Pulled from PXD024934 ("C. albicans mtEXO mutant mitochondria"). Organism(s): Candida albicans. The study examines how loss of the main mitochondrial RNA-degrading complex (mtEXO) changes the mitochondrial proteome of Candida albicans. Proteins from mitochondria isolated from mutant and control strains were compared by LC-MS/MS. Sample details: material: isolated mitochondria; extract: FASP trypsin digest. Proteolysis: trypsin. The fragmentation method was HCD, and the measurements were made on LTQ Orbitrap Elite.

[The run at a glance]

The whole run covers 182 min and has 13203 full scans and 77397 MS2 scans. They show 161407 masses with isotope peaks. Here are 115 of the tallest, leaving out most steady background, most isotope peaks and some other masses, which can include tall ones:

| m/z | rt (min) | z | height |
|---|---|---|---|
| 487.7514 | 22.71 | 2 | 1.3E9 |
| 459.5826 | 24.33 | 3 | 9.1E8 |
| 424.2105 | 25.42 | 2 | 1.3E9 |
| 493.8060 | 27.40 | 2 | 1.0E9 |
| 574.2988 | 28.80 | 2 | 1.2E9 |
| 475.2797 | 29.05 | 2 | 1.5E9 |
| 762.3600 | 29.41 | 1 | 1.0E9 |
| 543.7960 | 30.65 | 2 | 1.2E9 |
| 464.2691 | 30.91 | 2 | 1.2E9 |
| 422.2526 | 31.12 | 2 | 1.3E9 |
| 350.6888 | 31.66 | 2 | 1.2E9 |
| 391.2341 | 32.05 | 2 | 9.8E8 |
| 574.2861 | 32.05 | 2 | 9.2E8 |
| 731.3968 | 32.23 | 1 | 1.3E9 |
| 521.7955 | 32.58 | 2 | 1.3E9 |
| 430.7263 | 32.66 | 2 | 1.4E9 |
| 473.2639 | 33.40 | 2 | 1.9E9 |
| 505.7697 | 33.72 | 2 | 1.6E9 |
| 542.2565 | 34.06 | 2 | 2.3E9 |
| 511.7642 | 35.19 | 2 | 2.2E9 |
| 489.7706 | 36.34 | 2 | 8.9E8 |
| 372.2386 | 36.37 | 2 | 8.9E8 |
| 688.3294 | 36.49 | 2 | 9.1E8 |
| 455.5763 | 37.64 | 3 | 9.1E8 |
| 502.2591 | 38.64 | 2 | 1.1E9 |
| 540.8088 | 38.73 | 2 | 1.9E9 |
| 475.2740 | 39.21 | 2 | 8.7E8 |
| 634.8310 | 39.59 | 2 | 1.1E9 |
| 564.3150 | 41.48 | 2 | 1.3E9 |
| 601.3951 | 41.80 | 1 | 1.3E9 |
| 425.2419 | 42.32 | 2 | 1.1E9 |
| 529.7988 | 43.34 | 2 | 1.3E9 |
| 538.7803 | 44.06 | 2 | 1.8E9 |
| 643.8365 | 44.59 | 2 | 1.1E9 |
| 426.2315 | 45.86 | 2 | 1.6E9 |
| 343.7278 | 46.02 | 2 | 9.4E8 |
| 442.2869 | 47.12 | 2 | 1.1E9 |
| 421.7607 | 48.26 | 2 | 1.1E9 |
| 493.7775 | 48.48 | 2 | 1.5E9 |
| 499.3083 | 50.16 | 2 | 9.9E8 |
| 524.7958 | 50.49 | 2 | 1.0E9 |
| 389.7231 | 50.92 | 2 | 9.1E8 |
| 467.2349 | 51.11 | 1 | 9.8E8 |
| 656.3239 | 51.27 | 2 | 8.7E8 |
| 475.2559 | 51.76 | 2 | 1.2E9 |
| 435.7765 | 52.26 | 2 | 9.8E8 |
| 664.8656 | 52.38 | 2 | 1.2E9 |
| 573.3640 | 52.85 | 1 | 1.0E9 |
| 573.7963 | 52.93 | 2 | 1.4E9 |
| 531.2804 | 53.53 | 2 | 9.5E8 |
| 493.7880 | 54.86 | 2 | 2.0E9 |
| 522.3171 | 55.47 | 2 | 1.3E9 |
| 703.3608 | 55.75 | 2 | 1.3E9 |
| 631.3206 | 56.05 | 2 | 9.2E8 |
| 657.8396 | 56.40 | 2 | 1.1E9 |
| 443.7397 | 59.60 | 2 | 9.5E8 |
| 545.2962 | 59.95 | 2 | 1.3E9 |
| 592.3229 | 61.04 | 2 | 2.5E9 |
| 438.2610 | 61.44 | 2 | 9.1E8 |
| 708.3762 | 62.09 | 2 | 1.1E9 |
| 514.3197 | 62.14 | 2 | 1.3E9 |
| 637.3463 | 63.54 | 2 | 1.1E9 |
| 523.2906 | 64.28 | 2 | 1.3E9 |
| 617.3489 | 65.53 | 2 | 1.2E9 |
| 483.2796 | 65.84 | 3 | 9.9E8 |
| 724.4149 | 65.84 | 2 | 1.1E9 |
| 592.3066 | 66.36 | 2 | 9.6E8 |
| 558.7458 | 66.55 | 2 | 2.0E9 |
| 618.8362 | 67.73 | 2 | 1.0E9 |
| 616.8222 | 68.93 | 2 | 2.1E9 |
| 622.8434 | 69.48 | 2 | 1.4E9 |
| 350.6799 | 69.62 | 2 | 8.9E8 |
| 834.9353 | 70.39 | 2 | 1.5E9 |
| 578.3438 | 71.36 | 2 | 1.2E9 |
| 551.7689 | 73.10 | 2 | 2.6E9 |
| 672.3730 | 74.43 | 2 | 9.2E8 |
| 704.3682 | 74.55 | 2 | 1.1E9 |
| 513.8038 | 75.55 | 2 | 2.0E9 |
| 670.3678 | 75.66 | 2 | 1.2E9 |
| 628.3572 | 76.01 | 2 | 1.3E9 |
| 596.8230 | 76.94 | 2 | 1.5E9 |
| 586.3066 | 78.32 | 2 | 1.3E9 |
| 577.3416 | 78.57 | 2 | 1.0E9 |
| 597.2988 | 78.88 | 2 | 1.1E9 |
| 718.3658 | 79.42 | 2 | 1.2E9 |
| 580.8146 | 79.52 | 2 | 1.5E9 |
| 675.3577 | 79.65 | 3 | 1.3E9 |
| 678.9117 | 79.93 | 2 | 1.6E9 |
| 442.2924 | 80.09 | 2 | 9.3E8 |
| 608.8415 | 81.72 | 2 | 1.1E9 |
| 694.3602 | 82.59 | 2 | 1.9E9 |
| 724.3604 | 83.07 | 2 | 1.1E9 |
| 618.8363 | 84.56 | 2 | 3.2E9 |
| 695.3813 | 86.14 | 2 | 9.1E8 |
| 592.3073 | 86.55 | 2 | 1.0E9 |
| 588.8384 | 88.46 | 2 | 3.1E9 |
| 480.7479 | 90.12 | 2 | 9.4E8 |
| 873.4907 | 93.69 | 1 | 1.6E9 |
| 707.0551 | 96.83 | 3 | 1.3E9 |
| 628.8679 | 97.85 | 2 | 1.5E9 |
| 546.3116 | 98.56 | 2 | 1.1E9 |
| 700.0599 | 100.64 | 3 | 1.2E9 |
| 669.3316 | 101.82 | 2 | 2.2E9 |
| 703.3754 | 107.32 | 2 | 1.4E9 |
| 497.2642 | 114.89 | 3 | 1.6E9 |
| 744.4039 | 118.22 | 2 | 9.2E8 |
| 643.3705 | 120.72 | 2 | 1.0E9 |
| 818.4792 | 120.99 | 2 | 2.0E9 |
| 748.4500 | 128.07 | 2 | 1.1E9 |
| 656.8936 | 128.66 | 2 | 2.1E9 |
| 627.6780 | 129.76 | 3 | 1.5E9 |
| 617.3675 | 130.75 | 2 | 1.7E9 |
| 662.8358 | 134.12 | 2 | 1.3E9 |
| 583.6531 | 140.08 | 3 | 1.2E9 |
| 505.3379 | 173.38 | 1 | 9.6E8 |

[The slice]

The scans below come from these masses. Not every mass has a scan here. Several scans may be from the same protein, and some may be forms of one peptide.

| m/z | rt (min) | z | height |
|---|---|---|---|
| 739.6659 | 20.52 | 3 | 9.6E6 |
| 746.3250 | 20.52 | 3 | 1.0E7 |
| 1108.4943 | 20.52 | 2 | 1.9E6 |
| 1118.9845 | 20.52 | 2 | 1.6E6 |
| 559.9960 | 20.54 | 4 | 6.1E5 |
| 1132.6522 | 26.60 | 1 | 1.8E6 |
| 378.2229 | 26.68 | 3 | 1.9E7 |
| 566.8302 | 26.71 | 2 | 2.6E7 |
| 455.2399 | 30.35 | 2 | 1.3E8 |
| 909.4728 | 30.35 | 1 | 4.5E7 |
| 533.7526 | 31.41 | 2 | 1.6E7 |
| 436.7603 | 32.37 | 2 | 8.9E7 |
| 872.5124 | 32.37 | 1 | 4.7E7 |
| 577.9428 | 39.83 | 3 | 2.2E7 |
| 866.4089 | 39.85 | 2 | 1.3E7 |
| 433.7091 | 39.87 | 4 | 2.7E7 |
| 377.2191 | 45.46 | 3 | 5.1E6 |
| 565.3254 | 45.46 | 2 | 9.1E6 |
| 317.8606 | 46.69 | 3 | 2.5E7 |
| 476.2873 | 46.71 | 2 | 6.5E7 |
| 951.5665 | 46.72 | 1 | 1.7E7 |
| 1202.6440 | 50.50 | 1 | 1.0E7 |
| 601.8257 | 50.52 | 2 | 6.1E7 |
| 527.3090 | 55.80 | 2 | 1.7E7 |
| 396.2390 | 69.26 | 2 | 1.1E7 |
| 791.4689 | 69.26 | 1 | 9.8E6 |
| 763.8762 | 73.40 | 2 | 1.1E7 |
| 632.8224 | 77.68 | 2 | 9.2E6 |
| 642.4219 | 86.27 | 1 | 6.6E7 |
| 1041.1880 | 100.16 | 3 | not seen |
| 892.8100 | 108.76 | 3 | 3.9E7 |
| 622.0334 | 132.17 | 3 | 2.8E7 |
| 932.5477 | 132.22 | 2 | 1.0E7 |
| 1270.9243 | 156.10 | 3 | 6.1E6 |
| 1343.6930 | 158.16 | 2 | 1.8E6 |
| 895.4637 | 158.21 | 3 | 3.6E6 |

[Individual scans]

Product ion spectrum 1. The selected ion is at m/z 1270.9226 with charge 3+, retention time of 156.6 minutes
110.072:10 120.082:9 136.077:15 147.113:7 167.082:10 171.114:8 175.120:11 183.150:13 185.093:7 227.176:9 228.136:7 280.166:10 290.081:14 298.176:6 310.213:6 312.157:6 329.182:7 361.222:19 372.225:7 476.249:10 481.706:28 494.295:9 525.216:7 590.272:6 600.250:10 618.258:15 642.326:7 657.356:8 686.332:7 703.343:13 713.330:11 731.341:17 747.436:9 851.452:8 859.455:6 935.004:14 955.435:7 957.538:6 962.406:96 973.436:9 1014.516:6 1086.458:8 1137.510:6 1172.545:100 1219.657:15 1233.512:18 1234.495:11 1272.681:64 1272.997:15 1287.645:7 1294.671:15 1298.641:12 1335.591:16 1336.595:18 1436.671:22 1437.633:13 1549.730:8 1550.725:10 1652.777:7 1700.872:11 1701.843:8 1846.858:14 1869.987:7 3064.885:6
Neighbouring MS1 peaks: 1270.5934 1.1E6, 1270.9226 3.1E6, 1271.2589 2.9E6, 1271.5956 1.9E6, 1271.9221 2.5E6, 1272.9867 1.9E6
Ion assignments: 175.120: y1 | 361.222: y3 | 476.249: y4 | 962.406: y8 | 481.706: y8(2+) | 1172.545: y10 | 1335.591: y11 | 1436.671: y12 | 1549.730: y13 | 290.081: b2 | 618.258: b6 | 731.341: b7 | 600.250: b6-H2O | 713.330: b7-H2O | 703.343: a7 | 167.082: internal-PS-H2O | 171.114: internal-GI | 185.093: internal-PS | 227.176: internal-LL | 280.166: internal-PSL-H2O | 298.176: internal-PSL | 329.182: internal-ISAG | 136.077: imm(Y) | 1336.595: y11+i | 1550.725: y13+i
Peptide candidates:
  EC(cam)ISAGIPTIGLC(cam)DTDMEPSLLTYPIPC(cam)NDDSVR selected as M+1	90%
Protein: Mitochondrial 37S ribosomal protein MRP4 (CAALFM_C603730CA, A0A1D8PQ89)

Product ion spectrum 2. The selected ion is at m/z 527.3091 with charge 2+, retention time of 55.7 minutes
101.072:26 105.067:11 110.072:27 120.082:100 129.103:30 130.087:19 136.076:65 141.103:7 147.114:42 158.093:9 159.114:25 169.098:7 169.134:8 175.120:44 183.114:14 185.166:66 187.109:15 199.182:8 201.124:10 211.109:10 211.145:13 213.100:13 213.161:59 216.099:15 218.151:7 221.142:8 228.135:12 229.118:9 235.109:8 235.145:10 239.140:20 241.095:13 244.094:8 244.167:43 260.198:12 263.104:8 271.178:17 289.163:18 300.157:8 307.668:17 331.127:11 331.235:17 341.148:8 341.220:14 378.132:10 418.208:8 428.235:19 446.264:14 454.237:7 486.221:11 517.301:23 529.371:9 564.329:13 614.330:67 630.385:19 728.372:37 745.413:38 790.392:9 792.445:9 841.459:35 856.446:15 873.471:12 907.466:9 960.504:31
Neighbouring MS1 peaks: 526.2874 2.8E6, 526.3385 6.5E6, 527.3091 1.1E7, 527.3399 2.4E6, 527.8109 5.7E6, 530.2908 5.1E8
Ion assignments: 175.120: y1 | 289.163: y2 | 418.208: y3 | 614.330: y5 | 307.668: y5(2+) | 728.372: y6 | 841.459: y7 | 213.161: b2 | 158.093: y1-NH3 | 185.166: a2 | 341.220: internal-LLN
Peptide candidates:
  VLLNPVENR	99%
Protein: Mitochondrial 37S ribosomal protein MRP4 (CAALFM_C603730CA, A0A1D8PQ89)

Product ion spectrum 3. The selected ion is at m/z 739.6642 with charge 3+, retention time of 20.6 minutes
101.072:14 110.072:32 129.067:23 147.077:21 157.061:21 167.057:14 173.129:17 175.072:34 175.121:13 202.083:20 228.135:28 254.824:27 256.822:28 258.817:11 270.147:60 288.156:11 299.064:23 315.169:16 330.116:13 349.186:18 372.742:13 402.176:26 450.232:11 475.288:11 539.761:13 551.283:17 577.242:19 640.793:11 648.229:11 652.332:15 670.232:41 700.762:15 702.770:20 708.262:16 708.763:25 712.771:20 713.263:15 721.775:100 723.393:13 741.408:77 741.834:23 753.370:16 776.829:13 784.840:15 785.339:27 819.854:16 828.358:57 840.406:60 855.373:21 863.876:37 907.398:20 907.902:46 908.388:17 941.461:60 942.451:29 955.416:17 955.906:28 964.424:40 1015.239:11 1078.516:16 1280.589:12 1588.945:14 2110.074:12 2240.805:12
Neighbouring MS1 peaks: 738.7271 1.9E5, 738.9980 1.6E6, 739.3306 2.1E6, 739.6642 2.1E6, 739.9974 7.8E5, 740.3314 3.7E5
Ion assignments: 175.121: y1 | 349.186: y3 | 450.232: y4 | 551.283: y5 | 652.332: y6 | 753.370: y7 | 840.406: y8 | 941.461: y9 | 1078.516: y10 | 539.761: y10(2+) | 784.840: y15(2+) | 828.358: y16(2+) | 863.876: y17(2+) | 907.398: y18(2+) | 964.424: y19(2+) | 175.072: b2 | 288.156: b3 | 819.854: y16-NH3(2+) | 855.373: y17-NH3(2+) | 955.416: y19-H2O(2+) | 955.906: y19-NH3(2+) | 157.061: b2-H2O | 270.147: b3-H2O | 147.077: a2 | 202.083: internal-NS | 228.135: internal-IN | 315.169: internal-SIN | 110.072: imm(H) | 785.339: y15(2+)+i | 907.902: y18(2+)+i
Peptide candidates:
  SSINSASSSDSNHTSTTTTSSR selected as M+2	95%
Protein: Mitochondrial 37S ribosomal protein MRP4 (CAALFM_C603730CA, A0A1D8PQ89)

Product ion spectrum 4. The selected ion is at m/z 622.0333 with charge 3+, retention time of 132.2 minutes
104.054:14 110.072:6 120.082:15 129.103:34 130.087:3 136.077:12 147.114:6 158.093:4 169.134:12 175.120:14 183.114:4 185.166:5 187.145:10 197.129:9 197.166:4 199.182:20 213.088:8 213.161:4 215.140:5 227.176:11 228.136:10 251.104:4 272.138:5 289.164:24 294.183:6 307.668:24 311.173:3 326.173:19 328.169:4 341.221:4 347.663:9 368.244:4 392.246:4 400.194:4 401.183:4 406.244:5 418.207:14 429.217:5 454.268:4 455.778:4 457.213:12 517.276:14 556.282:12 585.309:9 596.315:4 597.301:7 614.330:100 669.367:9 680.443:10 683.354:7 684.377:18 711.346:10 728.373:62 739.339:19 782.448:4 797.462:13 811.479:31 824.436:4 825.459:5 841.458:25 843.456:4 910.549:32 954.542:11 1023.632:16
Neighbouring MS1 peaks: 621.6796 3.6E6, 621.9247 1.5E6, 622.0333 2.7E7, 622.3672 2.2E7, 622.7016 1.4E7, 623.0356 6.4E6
Against scan 2, the neutral mass is about 810.47 Da heavier. Shared peaks include scan 2's y1, y2, y3, y5, y5(2+), y6 and y7. Moved by the same mass: scan 2's b2 to 1023.632 (b9 here).
Ion assignments: 175.120: y1 | 289.164: y2 | 418.207: y3 | 517.276: y4 | 614.330: y5 | 307.668: y5(2+) | 728.373: y6 | 841.458: y7 | 954.542: y8 | 227.176: b2 | 680.443: b6 | 811.479: b7 | 406.244: b7(2+) | 910.549: b8 | 455.778: b8(2+) | 1023.632: b9 | 158.093: y1-NH3 | 272.138: y2-NH3 | 400.194: y3-H2O | 401.183: y3-NH3 | 596.315: y5-H2O | 597.301: y5-NH3 | 711.346: y6-NH3 | 824.436: y7-NH3 | 169.134: b3-H2O(2+) | 199.182: a2 | 185.166: internal-VL-CO | 197.129: internal-PV | 213.088: internal-PD | 213.161: internal-VL | 228.136: internal-LN | 311.173: internal-NPV | 326.173: internal-PDL | 341.221: internal-LLN | 454.268: internal-IKPD | 457.213: internal-PDLM | 556.282: internal-PDLMV | 669.367: internal-PDLMVL | 104.054: imm(M)
Peptide candidates:
  IIKPDLMVLLNPVENR	99%
Protein: Mitochondrial 37S ribosomal protein MRP4 (CAALFM_C603730CA, A0A1D8PQ89)

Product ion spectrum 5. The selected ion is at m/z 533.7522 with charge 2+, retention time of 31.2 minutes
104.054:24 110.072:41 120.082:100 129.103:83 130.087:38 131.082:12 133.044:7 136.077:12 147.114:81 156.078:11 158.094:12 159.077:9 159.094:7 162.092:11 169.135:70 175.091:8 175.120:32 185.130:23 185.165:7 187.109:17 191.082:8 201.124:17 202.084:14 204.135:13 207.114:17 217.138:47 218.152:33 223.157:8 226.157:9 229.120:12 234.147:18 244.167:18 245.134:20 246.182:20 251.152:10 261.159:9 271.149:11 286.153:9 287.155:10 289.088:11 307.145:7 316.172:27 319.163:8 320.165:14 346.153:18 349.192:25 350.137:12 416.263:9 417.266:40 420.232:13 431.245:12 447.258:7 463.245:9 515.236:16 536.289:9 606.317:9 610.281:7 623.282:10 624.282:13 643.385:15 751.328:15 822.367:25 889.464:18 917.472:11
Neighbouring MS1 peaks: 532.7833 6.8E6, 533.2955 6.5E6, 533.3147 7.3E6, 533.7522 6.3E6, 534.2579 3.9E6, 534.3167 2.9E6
Ion assignments: 156.078: y1 | 463.245: y4 | 623.282: y5 | 751.328: y7 | 822.367: y8 | 245.134: b2 | 316.172: b3 | 217.138: a2 | 104.054: imm(M) | 110.072: imm(H) | 133.044: imm(C(cam))
Peptide candidates:
  LMAAGC(cam)HLGH	50%
Protein: Mitochondrial 37S ribosomal protein MRP4 (CAALFM_C603730CA, A0A1D8PQ89), if the peptide is right

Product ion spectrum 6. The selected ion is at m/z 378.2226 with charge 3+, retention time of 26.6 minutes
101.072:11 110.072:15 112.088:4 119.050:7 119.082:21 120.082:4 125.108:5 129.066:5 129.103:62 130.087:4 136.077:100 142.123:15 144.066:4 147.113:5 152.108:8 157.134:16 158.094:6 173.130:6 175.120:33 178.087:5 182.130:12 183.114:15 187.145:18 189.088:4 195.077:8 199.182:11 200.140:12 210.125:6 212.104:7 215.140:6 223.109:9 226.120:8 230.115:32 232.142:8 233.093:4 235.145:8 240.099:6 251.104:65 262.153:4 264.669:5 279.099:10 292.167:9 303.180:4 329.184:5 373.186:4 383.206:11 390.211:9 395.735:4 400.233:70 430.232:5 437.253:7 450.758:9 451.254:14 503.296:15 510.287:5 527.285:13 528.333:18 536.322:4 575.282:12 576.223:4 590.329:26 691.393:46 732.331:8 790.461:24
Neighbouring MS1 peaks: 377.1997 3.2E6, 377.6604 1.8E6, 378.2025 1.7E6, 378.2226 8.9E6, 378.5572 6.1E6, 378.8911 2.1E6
Ion assignments: 175.120: y1 | 303.180: y2 | 400.233: y3 | 528.333: y4 | 264.669: y4(2+) | 691.393: y5 | 790.461: y6 | 395.735: y6(2+) | 510.287: y8(2+) | 215.140: b2 | 158.094: y1-NH3 | 383.206: y3-NH3 | 451.254: y7-NH3(2+) | 187.145: a2 | 329.184: internal-TQV | 101.072: imm(Q) | 112.088: imm(R-NH3) | 136.077: imm(Y)
Peptide candidates:
  LTQVYKPQR	99%
Protein: Mitochondrial 37S ribosomal protein MRP4 (CAALFM_C603730CA, A0A1D8PQ89)

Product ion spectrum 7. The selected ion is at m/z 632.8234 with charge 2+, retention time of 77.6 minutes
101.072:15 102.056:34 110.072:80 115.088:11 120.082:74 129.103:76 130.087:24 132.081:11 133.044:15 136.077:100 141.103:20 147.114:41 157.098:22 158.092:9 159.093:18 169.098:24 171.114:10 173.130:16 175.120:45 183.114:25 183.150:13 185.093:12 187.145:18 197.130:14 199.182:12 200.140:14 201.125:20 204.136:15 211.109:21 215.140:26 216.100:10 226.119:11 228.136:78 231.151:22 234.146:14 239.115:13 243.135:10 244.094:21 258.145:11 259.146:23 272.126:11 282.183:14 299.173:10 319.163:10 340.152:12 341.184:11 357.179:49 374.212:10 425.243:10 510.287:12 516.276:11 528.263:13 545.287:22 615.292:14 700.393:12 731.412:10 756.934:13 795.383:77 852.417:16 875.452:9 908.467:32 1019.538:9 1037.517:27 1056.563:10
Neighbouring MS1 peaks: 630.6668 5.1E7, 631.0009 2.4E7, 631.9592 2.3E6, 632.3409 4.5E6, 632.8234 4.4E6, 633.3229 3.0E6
Ion assignments: 175.120: y1 | 545.287: y4 | 795.383: y6 | 908.467: y7 | 1037.517: y8 | 228.136: b2 | 357.179: b3 | 158.092: y1-NH3 | 528.263: y4-NH3 | 615.292: y5-NH3 | 211.109: b2-NH3 | 340.152: b3-NH3 | 200.140: a2 | 272.126: internal-SPS | 102.056: imm(E) | 136.077: imm(Y) | 159.093: imm(W)
Peptide candidates:
  LNEIYSPSWR	99%
Protein: EngB-type G domain-containing protein (CAALFM_C111560CA, A0A1D8PF73)

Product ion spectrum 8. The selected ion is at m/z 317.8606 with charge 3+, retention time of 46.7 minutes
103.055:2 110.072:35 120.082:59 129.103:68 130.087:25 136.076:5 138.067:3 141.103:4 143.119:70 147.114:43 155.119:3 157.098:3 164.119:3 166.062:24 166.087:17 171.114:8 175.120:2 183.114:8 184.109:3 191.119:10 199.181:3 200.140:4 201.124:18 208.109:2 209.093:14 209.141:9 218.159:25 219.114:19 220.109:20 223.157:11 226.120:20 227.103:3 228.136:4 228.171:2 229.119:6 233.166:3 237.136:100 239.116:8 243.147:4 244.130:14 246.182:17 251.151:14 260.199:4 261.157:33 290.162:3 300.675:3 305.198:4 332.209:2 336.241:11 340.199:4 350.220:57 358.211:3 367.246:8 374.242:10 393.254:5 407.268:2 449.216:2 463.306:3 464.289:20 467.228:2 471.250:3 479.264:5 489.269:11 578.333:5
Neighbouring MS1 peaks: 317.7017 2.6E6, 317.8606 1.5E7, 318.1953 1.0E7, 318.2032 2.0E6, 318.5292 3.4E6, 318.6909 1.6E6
Ion assignments: 147.114: y1 | 261.157: y2 | 374.242: y3 | 489.269: y4 | 237.136: b2 | 350.220: b3 | 463.306: b4 | 578.333: b5 | 129.103: y1-H2O | 130.087: y1-NH3 | 243.147: y2-H2O | 244.130: y2-NH3 | 332.209: b3-H2O | 209.141: a2 | 479.264: internal-HIID | 110.072: imm(H)
Peptide candidates:
  VHIIDLNK	99%
Protein: Mitochondrial 37S ribosomal protein MRP4 (CAALFM_C603730CA, A0A1D8PQ89)

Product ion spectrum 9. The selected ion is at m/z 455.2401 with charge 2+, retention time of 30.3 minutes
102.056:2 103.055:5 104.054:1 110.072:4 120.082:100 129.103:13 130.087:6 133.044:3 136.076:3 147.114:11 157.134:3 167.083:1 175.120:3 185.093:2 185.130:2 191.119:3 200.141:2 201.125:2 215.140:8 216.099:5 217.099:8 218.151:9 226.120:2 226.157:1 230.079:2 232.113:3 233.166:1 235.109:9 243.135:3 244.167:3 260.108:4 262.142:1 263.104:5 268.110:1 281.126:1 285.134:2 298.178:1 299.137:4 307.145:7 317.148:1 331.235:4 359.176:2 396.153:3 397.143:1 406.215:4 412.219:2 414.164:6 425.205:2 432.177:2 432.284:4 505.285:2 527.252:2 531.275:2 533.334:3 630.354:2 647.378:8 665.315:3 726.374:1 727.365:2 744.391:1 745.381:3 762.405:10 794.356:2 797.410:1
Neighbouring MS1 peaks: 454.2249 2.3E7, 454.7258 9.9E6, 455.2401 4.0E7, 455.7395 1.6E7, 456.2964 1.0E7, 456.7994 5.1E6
Ion assignments: 147.114: y1 | 218.151: y2 | 331.235: y3 | 432.284: y4 | 533.334: y5 | 647.378: y6 | 762.405: y7 | 263.104: b2 | 129.103: y1-H2O | 130.087: y1-NH3 | 200.141: y2-H2O | 201.125: y2-NH3 | 630.354: y6-NH3 | 744.391: y7-H2O | 745.381: y7-NH3 | 235.109: a2 | 157.134: internal-IA-CO | 185.130: internal-IA | 215.140: internal-TI | 216.099: internal-NT | 230.079: internal-DN | 299.137: internal-NTT-H2O | 317.148: internal-NTT | 432.177: internal-DNTT | 120.082: imm(F)
Peptide candidates:
  FDNTTIAK	99%
Protein: Mitochondrial 37S ribosomal protein MRP4 (CAALFM_C603730CA, A0A1D8PQ89)
Likely co-fragmented peptide: LEC(cam)VVC(cam)K, 2+, precursor 454.23. Ions: 243.135: b2 | 307.145: y2 | 406.215: y3 | 505.285: y4 | 665.315: y5 | 794.356: y6

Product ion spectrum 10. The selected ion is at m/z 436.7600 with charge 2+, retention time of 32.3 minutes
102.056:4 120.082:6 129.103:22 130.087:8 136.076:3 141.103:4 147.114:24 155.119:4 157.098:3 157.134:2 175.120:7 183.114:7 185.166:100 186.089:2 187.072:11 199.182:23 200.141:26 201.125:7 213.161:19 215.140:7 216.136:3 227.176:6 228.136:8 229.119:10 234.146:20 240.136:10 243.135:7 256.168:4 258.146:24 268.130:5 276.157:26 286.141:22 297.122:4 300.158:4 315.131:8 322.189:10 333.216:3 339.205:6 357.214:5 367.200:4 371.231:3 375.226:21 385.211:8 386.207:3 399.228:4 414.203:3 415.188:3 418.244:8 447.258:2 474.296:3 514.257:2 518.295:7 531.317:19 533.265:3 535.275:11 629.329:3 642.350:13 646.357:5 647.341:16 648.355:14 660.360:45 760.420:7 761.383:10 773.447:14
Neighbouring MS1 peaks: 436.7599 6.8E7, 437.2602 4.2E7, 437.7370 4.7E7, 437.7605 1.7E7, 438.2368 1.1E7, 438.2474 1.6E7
Ion assignments: 147.114: y1 | 276.157: y2 | 375.226: y3 | 474.296: y4 | 531.317: y5 | 660.360: y6 | 773.447: y7 | 213.161: b2 | 399.228: b4 | 129.103: y1-H2O | 130.087: y1-NH3 | 258.146: y2-H2O | 357.214: y3-H2O | 642.350: y6-H2O | 185.166: a2 | 371.231: a4 | 157.098: internal-GV | 187.072: internal-EG | 201.125: internal-VE-CO | 215.140: internal-IE-CO | 229.119: internal-VE | 243.135: internal-IE | 256.168: internal-GVV | 268.130: internal-EGV-H2O | 286.141: internal-EGV | 300.158: internal-IEG | 385.211: internal-EGVV | 102.056: imm(E)
Peptide candidates:
  VIEGVVEK	99%
Protein: Mitochondrial 37S ribosomal protein MRP4 (CAALFM_C603730CA, A0A1D8PQ89)

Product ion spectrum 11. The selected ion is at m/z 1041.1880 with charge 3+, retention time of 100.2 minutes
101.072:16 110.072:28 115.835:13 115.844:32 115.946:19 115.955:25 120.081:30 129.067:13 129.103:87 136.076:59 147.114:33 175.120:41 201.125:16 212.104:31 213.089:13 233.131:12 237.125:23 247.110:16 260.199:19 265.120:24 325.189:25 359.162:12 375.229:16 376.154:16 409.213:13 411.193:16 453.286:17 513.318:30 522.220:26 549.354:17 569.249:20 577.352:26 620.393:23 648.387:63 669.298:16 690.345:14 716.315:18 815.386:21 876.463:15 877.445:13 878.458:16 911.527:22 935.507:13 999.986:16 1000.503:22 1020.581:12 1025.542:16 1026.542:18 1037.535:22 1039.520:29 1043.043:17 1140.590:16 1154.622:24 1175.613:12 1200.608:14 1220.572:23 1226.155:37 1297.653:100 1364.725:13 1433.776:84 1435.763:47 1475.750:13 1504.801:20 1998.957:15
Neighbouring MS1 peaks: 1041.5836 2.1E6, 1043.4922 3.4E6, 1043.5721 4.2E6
Ion assignments: 175.120: y1 | 1037.535: y8 | 1200.608: y9 | 1297.653: y10 | 1998.957: y16 | 999.986: y16(2+) | 1226.155: y20(2+) | 265.120: b2 | 522.220: b4 | 669.298: b5 | 247.110: b2-H2O | 376.154: b3-H2O | 237.125: a2 | 325.189: internal-PNL | 411.193: internal-PTPD | 453.286: internal-PNLK | 101.072: imm(Q) | 120.081: imm(F) | 136.076: imm(Y)
Peptide candidates:
  YTEQFPNLKPTPDYKPYSEQELYIR selected as M+2	90%
Protein: Mitochondrial 37S ribosomal protein MRP4 (CAALFM_C603730CA, A0A1D8PQ89)

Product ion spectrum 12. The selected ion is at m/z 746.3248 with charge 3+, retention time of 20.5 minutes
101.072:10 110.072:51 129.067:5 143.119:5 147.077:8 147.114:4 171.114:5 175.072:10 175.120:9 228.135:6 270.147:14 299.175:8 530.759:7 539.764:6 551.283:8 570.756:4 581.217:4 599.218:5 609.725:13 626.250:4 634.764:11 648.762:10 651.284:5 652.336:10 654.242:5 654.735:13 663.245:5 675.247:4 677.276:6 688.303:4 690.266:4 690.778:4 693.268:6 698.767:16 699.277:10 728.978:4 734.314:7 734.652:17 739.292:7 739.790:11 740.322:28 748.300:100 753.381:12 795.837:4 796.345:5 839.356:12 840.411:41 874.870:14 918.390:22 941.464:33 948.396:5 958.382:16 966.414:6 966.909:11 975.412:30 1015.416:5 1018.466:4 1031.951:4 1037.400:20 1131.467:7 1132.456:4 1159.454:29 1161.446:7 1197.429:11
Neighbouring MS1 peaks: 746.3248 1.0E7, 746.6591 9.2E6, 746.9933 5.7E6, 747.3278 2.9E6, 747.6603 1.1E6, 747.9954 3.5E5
Ion assignments: 175.120: y1 | 551.283: y5 | 652.336: y6 | 753.381: y7 | 840.411: y8 | 941.464: y9 | 539.764: y10(2+) | 795.837: y15(2+) | 839.356: y16(2+) | 874.870: y17(2+) | 918.390: y18(2+) | 975.412: y19(2+) | 1031.951: y20(2+) | 688.303: y20(3+) | 175.072: b2 | 958.382: b10 | 1159.454: b12 | 648.762: b13(2+) | 699.277: b14(2+) | 530.759: y10-H2O(2+) | 966.414: y19-H2O(2+) | 966.909: y19-NH3(2+) | 270.147: b3-H2O | 690.778: b14-NH3(2+) | 147.077: a2 | 1131.467: a12 | 740.322: parent-H2O(3+) | 228.135: internal-IN | 110.072: imm(H) | 796.345: y15(2+)+i
Peptide candidates:
  SSINSASSSDSNHTSTTTTSSR, carrying a sodium ion in place of a proton (+21.982 Da) at an undetermined site	90%
Protein: Mitochondrial 37S ribosomal protein MRP4 (CAALFM_C603730CA, A0A1D8PQ89)

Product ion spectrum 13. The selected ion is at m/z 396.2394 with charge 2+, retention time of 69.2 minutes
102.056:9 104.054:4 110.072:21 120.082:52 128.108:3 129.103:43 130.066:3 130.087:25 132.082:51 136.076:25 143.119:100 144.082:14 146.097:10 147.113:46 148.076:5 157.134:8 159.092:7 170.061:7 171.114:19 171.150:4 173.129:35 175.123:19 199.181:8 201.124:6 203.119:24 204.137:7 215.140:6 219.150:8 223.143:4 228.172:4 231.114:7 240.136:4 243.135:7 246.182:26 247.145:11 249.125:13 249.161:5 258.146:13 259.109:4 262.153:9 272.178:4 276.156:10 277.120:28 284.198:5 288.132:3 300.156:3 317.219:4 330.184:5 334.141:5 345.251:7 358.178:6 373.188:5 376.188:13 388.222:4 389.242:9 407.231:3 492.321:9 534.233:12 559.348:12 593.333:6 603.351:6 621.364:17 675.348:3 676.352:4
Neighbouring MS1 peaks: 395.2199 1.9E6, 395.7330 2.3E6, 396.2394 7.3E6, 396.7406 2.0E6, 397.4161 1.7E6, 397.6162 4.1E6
Ion assignments: 147.113: y1 | 246.182: y2 | 345.251: y3 | 492.321: y4 | 621.364: y5 | 171.114: b2 | 300.156: b3 | 129.103: y1-H2O | 130.087: y1-NH3 | 228.172: y2-H2O | 603.351: y5-H2O | 143.119: a2 | 358.178: internal-EFV-H2O | 376.188: internal-EFV | 102.056: imm(E) | 120.082: imm(F)
Peptide candidates:
  GLEFVVK	98%
Protein: Prb1p (PRB1, Q59Z57)

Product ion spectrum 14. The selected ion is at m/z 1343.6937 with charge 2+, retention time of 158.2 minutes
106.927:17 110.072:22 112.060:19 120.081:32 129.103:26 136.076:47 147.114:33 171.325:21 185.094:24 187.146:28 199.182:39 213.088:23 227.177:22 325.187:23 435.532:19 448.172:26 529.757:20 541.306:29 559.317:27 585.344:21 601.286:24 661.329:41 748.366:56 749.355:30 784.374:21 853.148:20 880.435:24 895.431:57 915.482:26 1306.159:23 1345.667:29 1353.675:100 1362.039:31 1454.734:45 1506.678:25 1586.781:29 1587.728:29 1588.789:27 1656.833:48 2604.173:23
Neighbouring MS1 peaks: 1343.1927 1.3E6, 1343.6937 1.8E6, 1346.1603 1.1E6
Ion assignments: 147.114: y1 | 661.329: y6 | 748.366: y7 | 895.431: y8 | 1353.675: y12 | 1454.734: y13 | 1656.833: y15 | 227.177: b2 | 559.317: b6 | 915.482: b9 | 129.103: y1-H2O | 784.374: y14-H2O(2+) | 541.306: b6-H2O | 199.182: a2 | 120.081: imm(F)
Peptide candidates:
  LITSSGLQDIAMTPTFLFSNANTNK selected as M+2	90%
Protein: EngB-type G domain-containing protein (CAALFM_C111560CA, A0A1D8PF73)

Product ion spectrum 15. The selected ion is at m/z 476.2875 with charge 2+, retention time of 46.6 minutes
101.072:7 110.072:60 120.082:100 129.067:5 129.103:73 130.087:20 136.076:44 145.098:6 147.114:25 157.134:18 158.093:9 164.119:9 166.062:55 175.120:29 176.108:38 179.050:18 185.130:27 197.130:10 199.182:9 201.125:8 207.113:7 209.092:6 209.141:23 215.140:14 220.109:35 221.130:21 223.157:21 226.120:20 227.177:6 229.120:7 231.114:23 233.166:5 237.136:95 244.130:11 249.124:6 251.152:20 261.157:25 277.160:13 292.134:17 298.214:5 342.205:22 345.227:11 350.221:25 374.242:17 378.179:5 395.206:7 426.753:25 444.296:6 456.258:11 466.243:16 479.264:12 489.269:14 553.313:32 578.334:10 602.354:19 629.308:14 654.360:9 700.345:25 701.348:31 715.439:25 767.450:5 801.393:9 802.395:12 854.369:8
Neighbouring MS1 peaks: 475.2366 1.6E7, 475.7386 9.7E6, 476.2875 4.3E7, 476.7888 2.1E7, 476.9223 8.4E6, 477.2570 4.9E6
Same neutral mass as scan 8, in a different charge state and at about the same time. Shared peaks include that scan's b2, b3, b5, y1, y2, y3 and y4.
Ion assignments: 147.114: y1 | 261.157: y2 | 374.242: y3 | 489.269: y4 | 602.354: y5 | 715.439: y6 | 426.753: y7(2+) | 237.136: b2 | 350.221: b3 | 578.334: b5 | 129.103: y1-H2O | 130.087: y1-NH3 | 244.130: y2-NH3 | 209.141: a2 | 342.205: internal-IID | 479.264: internal-HIID | 110.072: imm(H)
Peptide candidates:
  VHIIDLNK	99%
Protein: Mitochondrial 37S ribosomal protein MRP4 (CAALFM_C603730CA, A0A1D8PQ89)
Likely co-fragmented peptide: FTAYAGYR, 2+, precursor 474.74. Ions: 175.120: y1 | 249.124: b2 | 395.206: y3 | 466.243: y4 | 629.308: y5 | 700.345: y6 | 801.393: y7

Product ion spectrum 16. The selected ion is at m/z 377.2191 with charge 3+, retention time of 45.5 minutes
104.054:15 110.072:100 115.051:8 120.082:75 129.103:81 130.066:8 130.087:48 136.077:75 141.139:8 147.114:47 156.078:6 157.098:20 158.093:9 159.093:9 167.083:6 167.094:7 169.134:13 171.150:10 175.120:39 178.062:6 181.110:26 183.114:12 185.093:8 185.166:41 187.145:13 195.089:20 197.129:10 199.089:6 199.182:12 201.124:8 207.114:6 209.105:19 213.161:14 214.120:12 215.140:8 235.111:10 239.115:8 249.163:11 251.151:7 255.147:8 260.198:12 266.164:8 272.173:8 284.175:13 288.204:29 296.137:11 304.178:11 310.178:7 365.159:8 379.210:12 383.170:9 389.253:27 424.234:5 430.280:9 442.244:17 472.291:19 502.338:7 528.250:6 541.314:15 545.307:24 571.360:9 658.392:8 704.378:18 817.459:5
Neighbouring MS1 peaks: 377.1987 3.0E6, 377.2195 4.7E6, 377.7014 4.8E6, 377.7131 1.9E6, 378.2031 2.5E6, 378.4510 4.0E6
Ion assignments: 147.114: y1 | 284.175: y2 | 442.244: y4 | 541.314: y5 | 704.378: y6 | 817.459: y7 | 115.051: b2 | 214.120: b3 | 129.103: y1-H2O | 130.087: y1-NH3 | 266.164: y2-H2O | 424.234: y4-H2O | 110.072: imm(H) | 136.077: imm(Y)
Peptide candidates:
  GGVVLYVGTHK	99%
Protein: Mitochondrial 37S ribosomal protein MRP4 (CAALFM_C603730CA, A0A1D8PQ89)
Likely co-fragmented peptide: GHTSMNLTLR, 3+, precursor 377.20. Ions: 175.120: y1 | 195.089: b2 | 288.204: y2 | 296.137: b3 | 383.170: b4 | 389.253: y3 | 502.338: y4

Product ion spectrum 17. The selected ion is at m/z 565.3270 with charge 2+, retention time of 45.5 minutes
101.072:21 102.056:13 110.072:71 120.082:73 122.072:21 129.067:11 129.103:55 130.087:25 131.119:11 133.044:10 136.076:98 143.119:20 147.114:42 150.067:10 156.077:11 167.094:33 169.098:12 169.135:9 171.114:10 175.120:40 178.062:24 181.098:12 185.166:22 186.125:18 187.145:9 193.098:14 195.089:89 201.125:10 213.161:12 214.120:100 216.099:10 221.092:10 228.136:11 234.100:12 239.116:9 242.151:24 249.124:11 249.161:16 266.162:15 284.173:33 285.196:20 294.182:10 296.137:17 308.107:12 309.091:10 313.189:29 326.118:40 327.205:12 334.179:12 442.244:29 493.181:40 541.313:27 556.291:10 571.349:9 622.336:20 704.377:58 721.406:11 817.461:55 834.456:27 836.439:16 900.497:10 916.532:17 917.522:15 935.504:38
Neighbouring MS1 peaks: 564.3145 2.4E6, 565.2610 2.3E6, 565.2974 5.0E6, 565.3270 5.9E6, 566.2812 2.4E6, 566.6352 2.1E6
The same neutral mass as scan 16, in a different charge state and at about the same time. Recurring here: that scan's b3, y1, y2, y4, y5, y6 and y7.
Ion assignments: 147.114: y1 | 284.173: y2 | 442.244: y4 | 541.313: y5 | 704.377: y6 | 817.461: y7 | 916.532: y8 | 214.120: b3 | 313.189: b4 | 129.103: y1-H2O | 130.087: y1-NH3 | 266.162: y2-H2O | 186.125: a3 | 285.196: a4 | 296.137: internal-GTH | 110.072: imm(H) | 136.076: imm(Y)
Peptide candidates:
  GGVVLYVGTHK	99%
Protein: Mitochondrial 37S ribosomal protein MRP4 (CAALFM_C603730CA, A0A1D8PQ89)

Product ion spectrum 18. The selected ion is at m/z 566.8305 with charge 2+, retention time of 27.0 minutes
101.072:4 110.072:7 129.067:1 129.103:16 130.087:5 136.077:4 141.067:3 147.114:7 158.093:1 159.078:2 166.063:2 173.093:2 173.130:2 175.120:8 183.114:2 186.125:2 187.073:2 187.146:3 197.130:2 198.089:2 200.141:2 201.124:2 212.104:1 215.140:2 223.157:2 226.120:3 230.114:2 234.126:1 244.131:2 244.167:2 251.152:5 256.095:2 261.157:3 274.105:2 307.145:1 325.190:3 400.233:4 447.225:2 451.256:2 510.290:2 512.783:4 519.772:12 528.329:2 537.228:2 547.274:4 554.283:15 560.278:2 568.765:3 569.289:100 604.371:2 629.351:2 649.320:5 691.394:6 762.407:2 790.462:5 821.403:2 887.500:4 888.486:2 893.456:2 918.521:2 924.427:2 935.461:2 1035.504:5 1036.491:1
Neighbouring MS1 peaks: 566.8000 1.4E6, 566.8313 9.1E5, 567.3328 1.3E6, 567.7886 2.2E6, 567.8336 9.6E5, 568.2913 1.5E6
Same neutral mass as scan 6, at another charge and at about the same time. Shared peaks include that scan's b2, y1, y3, y4, y5, y6 and y8(2+).
Ion assignments: 175.120: y1 | 400.233: y3 | 528.329: y4 | 691.394: y5 | 790.462: y6 | 918.521: y7 | 510.290: y8(2+) | 215.140: b2 | 158.093: y1-NH3 | 451.256: y7-NH3(2+) | 197.130: b2-H2O | 325.190: b3-H2O | 187.146: a2 | 101.072: imm(Q) | 136.077: imm(Y)
Peptide candidates:
  LTQVYKPQR	99%
Protein: Mitochondrial 37S ribosomal protein MRP4 (CAALFM_C603730CA, A0A1D8PQ89)

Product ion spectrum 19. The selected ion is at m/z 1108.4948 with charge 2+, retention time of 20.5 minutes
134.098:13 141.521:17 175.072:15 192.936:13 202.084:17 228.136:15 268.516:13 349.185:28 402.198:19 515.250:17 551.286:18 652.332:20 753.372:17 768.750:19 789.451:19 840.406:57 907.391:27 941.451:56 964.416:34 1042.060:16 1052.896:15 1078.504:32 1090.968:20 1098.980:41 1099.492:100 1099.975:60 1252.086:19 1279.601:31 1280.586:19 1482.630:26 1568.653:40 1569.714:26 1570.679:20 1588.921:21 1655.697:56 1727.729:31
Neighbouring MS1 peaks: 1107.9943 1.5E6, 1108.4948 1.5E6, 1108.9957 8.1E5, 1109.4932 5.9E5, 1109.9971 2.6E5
Ion assignments: 349.185: y3 | 551.286: y5 | 652.332: y6 | 753.372: y7 | 840.406: y8 | 941.451: y9 | 1078.504: y10 | 1279.601: y12 | 1568.653: y15 | 1655.697: y16 | 907.391: y18(2+) | 964.416: y19(2+) | 175.072: b2 | 402.198: b4 | 1098.980: parent-H2O(2+) | 1099.492: parent-NH3(2+) | 202.084: internal-NS | 228.136: internal-IN
Peptide candidates:
  SSINSASSSDSNHTSTTTTSSR selected as M+1	99%
Protein: Mitochondrial 37S ribosomal protein MRP4 (CAALFM_C603730CA, A0A1D8PQ89)

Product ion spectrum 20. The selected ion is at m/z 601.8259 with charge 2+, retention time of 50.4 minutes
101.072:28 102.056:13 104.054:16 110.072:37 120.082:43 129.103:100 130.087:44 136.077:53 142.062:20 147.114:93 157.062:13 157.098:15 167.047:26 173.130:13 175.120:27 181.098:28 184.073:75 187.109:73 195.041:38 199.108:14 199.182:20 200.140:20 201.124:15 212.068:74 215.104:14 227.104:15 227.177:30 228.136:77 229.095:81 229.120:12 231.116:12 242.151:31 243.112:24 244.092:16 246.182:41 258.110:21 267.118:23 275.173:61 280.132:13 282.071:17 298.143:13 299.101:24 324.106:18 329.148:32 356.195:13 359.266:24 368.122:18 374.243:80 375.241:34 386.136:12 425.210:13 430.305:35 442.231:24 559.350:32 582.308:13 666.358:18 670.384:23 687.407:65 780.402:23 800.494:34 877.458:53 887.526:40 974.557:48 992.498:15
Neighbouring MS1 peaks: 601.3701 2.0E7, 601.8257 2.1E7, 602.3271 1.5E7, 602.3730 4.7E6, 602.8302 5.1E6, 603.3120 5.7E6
Ion assignments: 147.114: y1 | 246.182: y2 | 359.266: y3 | 430.305: y4 | 559.350: y5 | 687.407: y6 | 800.494: y7 | 887.526: y8 | 974.557: y9 | 229.095: b2 | 129.103: y1-H2O | 130.087: y1-NH3 | 670.384: y6-NH3 | 212.068: b2-NH3 | 299.101: b3-NH3 | 386.136: b4-NH3 | 329.148: internal-QEA | 442.231: internal-IQEA | 101.072: imm(Q) | 102.056: imm(E)
Peptide candidates:
  NNSSIQEALVK	99%
Protein: Mitochondrial 37S ribosomal protein MRP4 (CAALFM_C603730CA, A0A1D8PQ89)

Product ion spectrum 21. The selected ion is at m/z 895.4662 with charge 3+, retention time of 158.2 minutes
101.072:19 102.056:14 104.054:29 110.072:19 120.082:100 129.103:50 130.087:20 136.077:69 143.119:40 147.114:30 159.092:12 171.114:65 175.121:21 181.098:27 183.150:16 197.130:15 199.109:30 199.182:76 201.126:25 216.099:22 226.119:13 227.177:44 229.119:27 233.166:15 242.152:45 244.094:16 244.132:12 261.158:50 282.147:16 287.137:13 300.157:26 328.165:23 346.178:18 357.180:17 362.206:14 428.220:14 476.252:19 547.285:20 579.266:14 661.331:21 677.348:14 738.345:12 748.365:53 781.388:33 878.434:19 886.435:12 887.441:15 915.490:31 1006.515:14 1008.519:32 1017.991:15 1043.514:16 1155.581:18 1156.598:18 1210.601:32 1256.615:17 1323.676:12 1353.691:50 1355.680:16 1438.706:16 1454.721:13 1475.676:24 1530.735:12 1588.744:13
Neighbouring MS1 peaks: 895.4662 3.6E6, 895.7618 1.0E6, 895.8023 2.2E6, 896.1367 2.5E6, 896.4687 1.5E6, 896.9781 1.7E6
Ion assignments: 147.114: y1 | 261.158: y2 | 362.206: y3 | 476.252: y4 | 547.285: y5 | 661.331: y6 | 748.365: y7 | 1008.519: y9 | 1155.581: y10 | 1353.691: y12 | 677.348: y12(2+) | 227.177: b2 | 915.490: b9 | 129.103: y1-H2O | 130.087: y1-NH3 | 244.132: y2-NH3 | 199.182: a2 | 143.119: internal-GL-CO | 171.114: internal-GL | 181.098: internal-TP-H2O | 199.109: internal-TP | 201.126: internal-DI-CO | 216.099: internal-NT | 229.119: internal-DI | 242.152: internal-LQ | 244.094: internal-QD | 287.137: internal-ANT | 300.157: internal-DIA | 346.178: internal-PTF | 357.180: internal-LQD | 428.220: internal-QDIA | 101.072: imm(Q) | 104.054: imm(M) | 120.082: imm(F)
Peptide candidates:
  LITSSGLQDIAMTPTFLFSNANTNK	99%
Protein: EngB-type G domain-containing protein (CAALFM_C111560CA, A0A1D8PF73)

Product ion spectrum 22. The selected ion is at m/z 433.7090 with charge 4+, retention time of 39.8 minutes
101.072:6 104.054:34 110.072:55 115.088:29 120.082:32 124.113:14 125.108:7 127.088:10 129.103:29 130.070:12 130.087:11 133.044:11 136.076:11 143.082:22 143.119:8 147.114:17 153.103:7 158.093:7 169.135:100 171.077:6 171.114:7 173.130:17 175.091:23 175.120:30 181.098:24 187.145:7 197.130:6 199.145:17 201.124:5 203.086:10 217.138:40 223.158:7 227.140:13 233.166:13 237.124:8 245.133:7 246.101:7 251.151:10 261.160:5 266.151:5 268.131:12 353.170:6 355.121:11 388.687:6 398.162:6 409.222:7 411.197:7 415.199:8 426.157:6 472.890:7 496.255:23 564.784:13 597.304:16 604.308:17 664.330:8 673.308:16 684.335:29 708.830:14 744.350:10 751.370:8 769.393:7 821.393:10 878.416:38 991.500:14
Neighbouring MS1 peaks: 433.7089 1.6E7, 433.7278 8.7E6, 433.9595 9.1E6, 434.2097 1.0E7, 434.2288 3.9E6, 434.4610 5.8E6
Ion assignments: 175.120: y1 | 409.222: y3 | 496.255: y4 | 597.304: y5 | 684.335: y6 | 821.393: y7 | 411.197: y7(2+) | 878.416: y8 | 991.500: y9 | 564.784: y10(2+) | 673.308: y12(2+) | 708.830: y13(2+) | 472.890: y13(3+) | 744.350: y14(2+) | 245.133: b2 | 158.093: y1-NH3 | 217.138: a2 | 115.088: internal-AA-CO | 143.082: internal-AA | 143.119: internal-LG-CO | 171.114: internal-LG | 175.091: internal-MA-CO | 203.086: internal-MA | 223.158: internal-HL-CO | 251.151: internal-HL | 355.121: internal-GC(cam)H | 426.157: internal-AGC(cam)H | 104.054: imm(M) | 110.072: imm(H) | 120.082: imm(F) | 133.044: imm(C(cam))
Peptide candidates:
  LMAAGC(cam)HLGHSTSSFR	99%
Protein: Mitochondrial 37S ribosomal protein MRP4 (CAALFM_C603730CA, A0A1D8PQ89)

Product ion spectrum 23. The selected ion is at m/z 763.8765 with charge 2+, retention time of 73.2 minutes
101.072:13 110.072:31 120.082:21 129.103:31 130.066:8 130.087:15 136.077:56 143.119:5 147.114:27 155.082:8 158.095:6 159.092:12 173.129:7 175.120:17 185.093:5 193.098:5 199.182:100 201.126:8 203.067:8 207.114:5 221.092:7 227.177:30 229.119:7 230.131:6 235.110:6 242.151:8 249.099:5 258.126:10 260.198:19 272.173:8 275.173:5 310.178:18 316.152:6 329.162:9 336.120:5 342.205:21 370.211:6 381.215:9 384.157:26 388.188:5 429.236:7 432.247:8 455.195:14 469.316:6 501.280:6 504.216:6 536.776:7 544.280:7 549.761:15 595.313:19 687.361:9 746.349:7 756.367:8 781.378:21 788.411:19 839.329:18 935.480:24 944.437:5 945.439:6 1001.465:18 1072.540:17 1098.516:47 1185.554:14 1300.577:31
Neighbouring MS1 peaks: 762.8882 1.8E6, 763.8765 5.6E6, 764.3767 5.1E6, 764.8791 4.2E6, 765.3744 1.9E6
Ion assignments: 147.114: y1 | 260.198: y2 | 432.247: y4 | 595.313: y5 | 781.378: y7 | 944.437: y8 | 1001.465: y9 | 1098.516: y10 | 549.761: y10(2+) | 1185.554: y11 | 1300.577: y12 | 227.177: b2 | 342.205: b3 | 429.236: b4 | 129.103: y1-H2O | 130.087: y1-NH3 | 199.182: a2 | 155.082: internal-PG | 185.093: internal-SP | 193.098: internal-GY-CO | 201.126: internal-ID-CO | 203.067: internal-DS | 221.092: internal-GY | 229.119: internal-ID | 316.152: internal-IDS | 336.120: internal-YGD | 136.077: imm(Y) | 945.439: y8+i
Peptide candidates:
  IIDSPGYGEYGDLK	99%
Protein: EngB-type G domain-containing protein (CAALFM_C111560CA, A0A1D8PF73)

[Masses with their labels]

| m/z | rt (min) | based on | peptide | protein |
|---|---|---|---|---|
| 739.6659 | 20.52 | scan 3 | SSINSASSSDSNHTSTTTTSSR selected as M+2 | Mitochondrial 37S ribosomal protein MRP4 (A0A1D8PQ89) |
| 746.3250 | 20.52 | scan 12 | SSINSASSSDSNHTSTTTTSSR + a sodium ion in place of a proton (+21.982 Da) (site open) | Mitochondrial 37S ribosomal protein MRP4 (A0A1D8PQ89) |
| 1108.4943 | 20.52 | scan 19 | SSINSASSSDSNHTSTTTTSSR selected as M+1 | Mitochondrial 37S ribosomal protein MRP4 (A0A1D8PQ89) |
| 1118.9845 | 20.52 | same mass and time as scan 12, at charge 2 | SSINSASSSDSNHTSTTTTSSR, carrying a sodium ion in place of a proton (+21.982 Da) at an undetermined site | Mitochondrial 37S ribosomal protein MRP4 (A0A1D8PQ89) |
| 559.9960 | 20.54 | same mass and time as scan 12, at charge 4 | SSINSASSSDSNHTSTTTTSSR and a sodium ion in place of a proton (+21.982 Da), position not fixed by the fragments | Mitochondrial 37S ribosomal protein MRP4 (A0A1D8PQ89) |
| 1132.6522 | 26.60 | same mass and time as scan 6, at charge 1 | LTQVYKPQR | Mitochondrial 37S ribosomal protein MRP4 (A0A1D8PQ89) |
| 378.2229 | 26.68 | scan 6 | LTQVYKPQR | Mitochondrial 37S ribosomal protein MRP4 (A0A1D8PQ89) |
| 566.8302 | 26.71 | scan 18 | LTQVYKPQR | Mitochondrial 37S ribosomal protein MRP4 (A0A1D8PQ89) |
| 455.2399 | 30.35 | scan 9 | FDNTTIAK | Mitochondrial 37S ribosomal protein MRP4 (A0A1D8PQ89) |
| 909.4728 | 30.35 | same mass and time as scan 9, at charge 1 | FDNTTIAK | Mitochondrial 37S ribosomal protein MRP4 (A0A1D8PQ89) |
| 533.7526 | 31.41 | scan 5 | LMAAGC(cam)HLGH (uncertain) | Mitochondrial 37S ribosomal protein MRP4 (A0A1D8PQ89), if the peptide is right |
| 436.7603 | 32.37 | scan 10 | VIEGVVEK | Mitochondrial 37S ribosomal protein MRP4 (A0A1D8PQ89) |
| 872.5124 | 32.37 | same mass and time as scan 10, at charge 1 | VIEGVVEK | Mitochondrial 37S ribosomal protein MRP4 (A0A1D8PQ89) |
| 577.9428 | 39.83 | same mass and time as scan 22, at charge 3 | LMAAGC(cam)HLGHSTSSFR | Mitochondrial 37S ribosomal protein MRP4 (A0A1D8PQ89) |
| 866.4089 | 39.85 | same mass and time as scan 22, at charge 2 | LMAAGC(cam)HLGHSTSSFR | Mitochondrial 37S ribosomal protein MRP4 (A0A1D8PQ89) |
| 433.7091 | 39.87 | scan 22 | LMAAGC(cam)HLGHSTSSFR | Mitochondrial 37S ribosomal protein MRP4 (A0A1D8PQ89) |
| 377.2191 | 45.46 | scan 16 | GGVVLYVGTHK | Mitochondrial 37S ribosomal protein MRP4 (A0A1D8PQ89) |
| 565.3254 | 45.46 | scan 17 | GGVVLYVGTHK | Mitochondrial 37S ribosomal protein MRP4 (A0A1D8PQ89) |
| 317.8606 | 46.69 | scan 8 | VHIIDLNK | Mitochondrial 37S ribosomal protein MRP4 (A0A1D8PQ89) |
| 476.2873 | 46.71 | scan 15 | VHIIDLNK | Mitochondrial 37S ribosomal protein MRP4 (A0A1D8PQ89) |
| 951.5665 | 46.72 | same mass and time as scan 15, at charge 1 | VHIIDLNK | Mitochondrial 37S ribosomal protein MRP4 (A0A1D8PQ89) |
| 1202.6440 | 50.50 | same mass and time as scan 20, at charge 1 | NNSSIQEALVK | Mitochondrial 37S ribosomal protein MRP4 (A0A1D8PQ89) |
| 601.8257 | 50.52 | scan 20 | NNSSIQEALVK | Mitochondrial 37S ribosomal protein MRP4 (A0A1D8PQ89) |
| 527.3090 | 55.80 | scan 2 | VLLNPVENR | Mitochondrial 37S ribosomal protein MRP4 (A0A1D8PQ89) |
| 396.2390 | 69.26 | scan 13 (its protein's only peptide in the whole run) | GLEFVVK | PRB1 (rests on one peptide) |
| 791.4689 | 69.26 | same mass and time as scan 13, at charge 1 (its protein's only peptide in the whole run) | GLEFVVK | PRB1 (rests on one peptide) |
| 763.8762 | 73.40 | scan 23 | IIDSPGYGEYGDLK | EngB-type G domain-containing protein (A0A1D8PF73) |
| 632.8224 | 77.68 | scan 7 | LNEIYSPSWR | EngB-type G domain-containing protein (A0A1D8PF73) |
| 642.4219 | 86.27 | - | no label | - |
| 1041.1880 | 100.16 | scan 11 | YTEQFPNLKPTPDYKPYSEQELYIR selected as M+2 | Mitochondrial 37S ribosomal protein MRP4 (A0A1D8PQ89) |
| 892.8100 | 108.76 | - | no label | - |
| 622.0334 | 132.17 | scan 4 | IIKPDLMVLLNPVENR | Mitochondrial 37S ribosomal protein MRP4 (A0A1D8PQ89) |
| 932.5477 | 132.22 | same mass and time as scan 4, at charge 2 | IIKPDLMVLLNPVENR | Mitochondrial 37S ribosomal protein MRP4 (A0A1D8PQ89) |
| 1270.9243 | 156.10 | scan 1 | EC(cam)ISAGIPTIGLC(cam)DTDMEPSLLTYPIPC(cam)NDDSVR selected as M+1 | Mitochondrial 37S ribosomal protein MRP4 (A0A1D8PQ89) |
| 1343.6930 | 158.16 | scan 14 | LITSSGLQDIAMTPTFLFSNANTNK selected as M+2 | EngB-type G domain-containing protein (A0A1D8PF73) |
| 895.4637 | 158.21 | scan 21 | LITSSGLQDIAMTPTFLFSNANTNK | EngB-type G domain-containing protein (A0A1D8PF73) |

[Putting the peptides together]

- Scans 1, 2, 3, 4, 6, 8, 9, 10, 11, 12, 15, 16, 17, 18, 19, 20 and 22: 12 peptides of Mitochondrial 37S ribosomal protein MRP4 (CAALFM_C603730CA, A0A1D8PQ89). These scans cover residues 156-202, 217-225, 233-256, 270-277, 288-317, 370-385 and 390-423 of its 460 residues. Scan 5 may belong here too.
- Scans 7, 14, 21 and 23: 3 peptides of EngB-type G domain-containing protein (CAALFM_C111560CA, A0A1D8PF73). These scans cover residues 69-78, 215-228 and 317-341 of its 363 residues.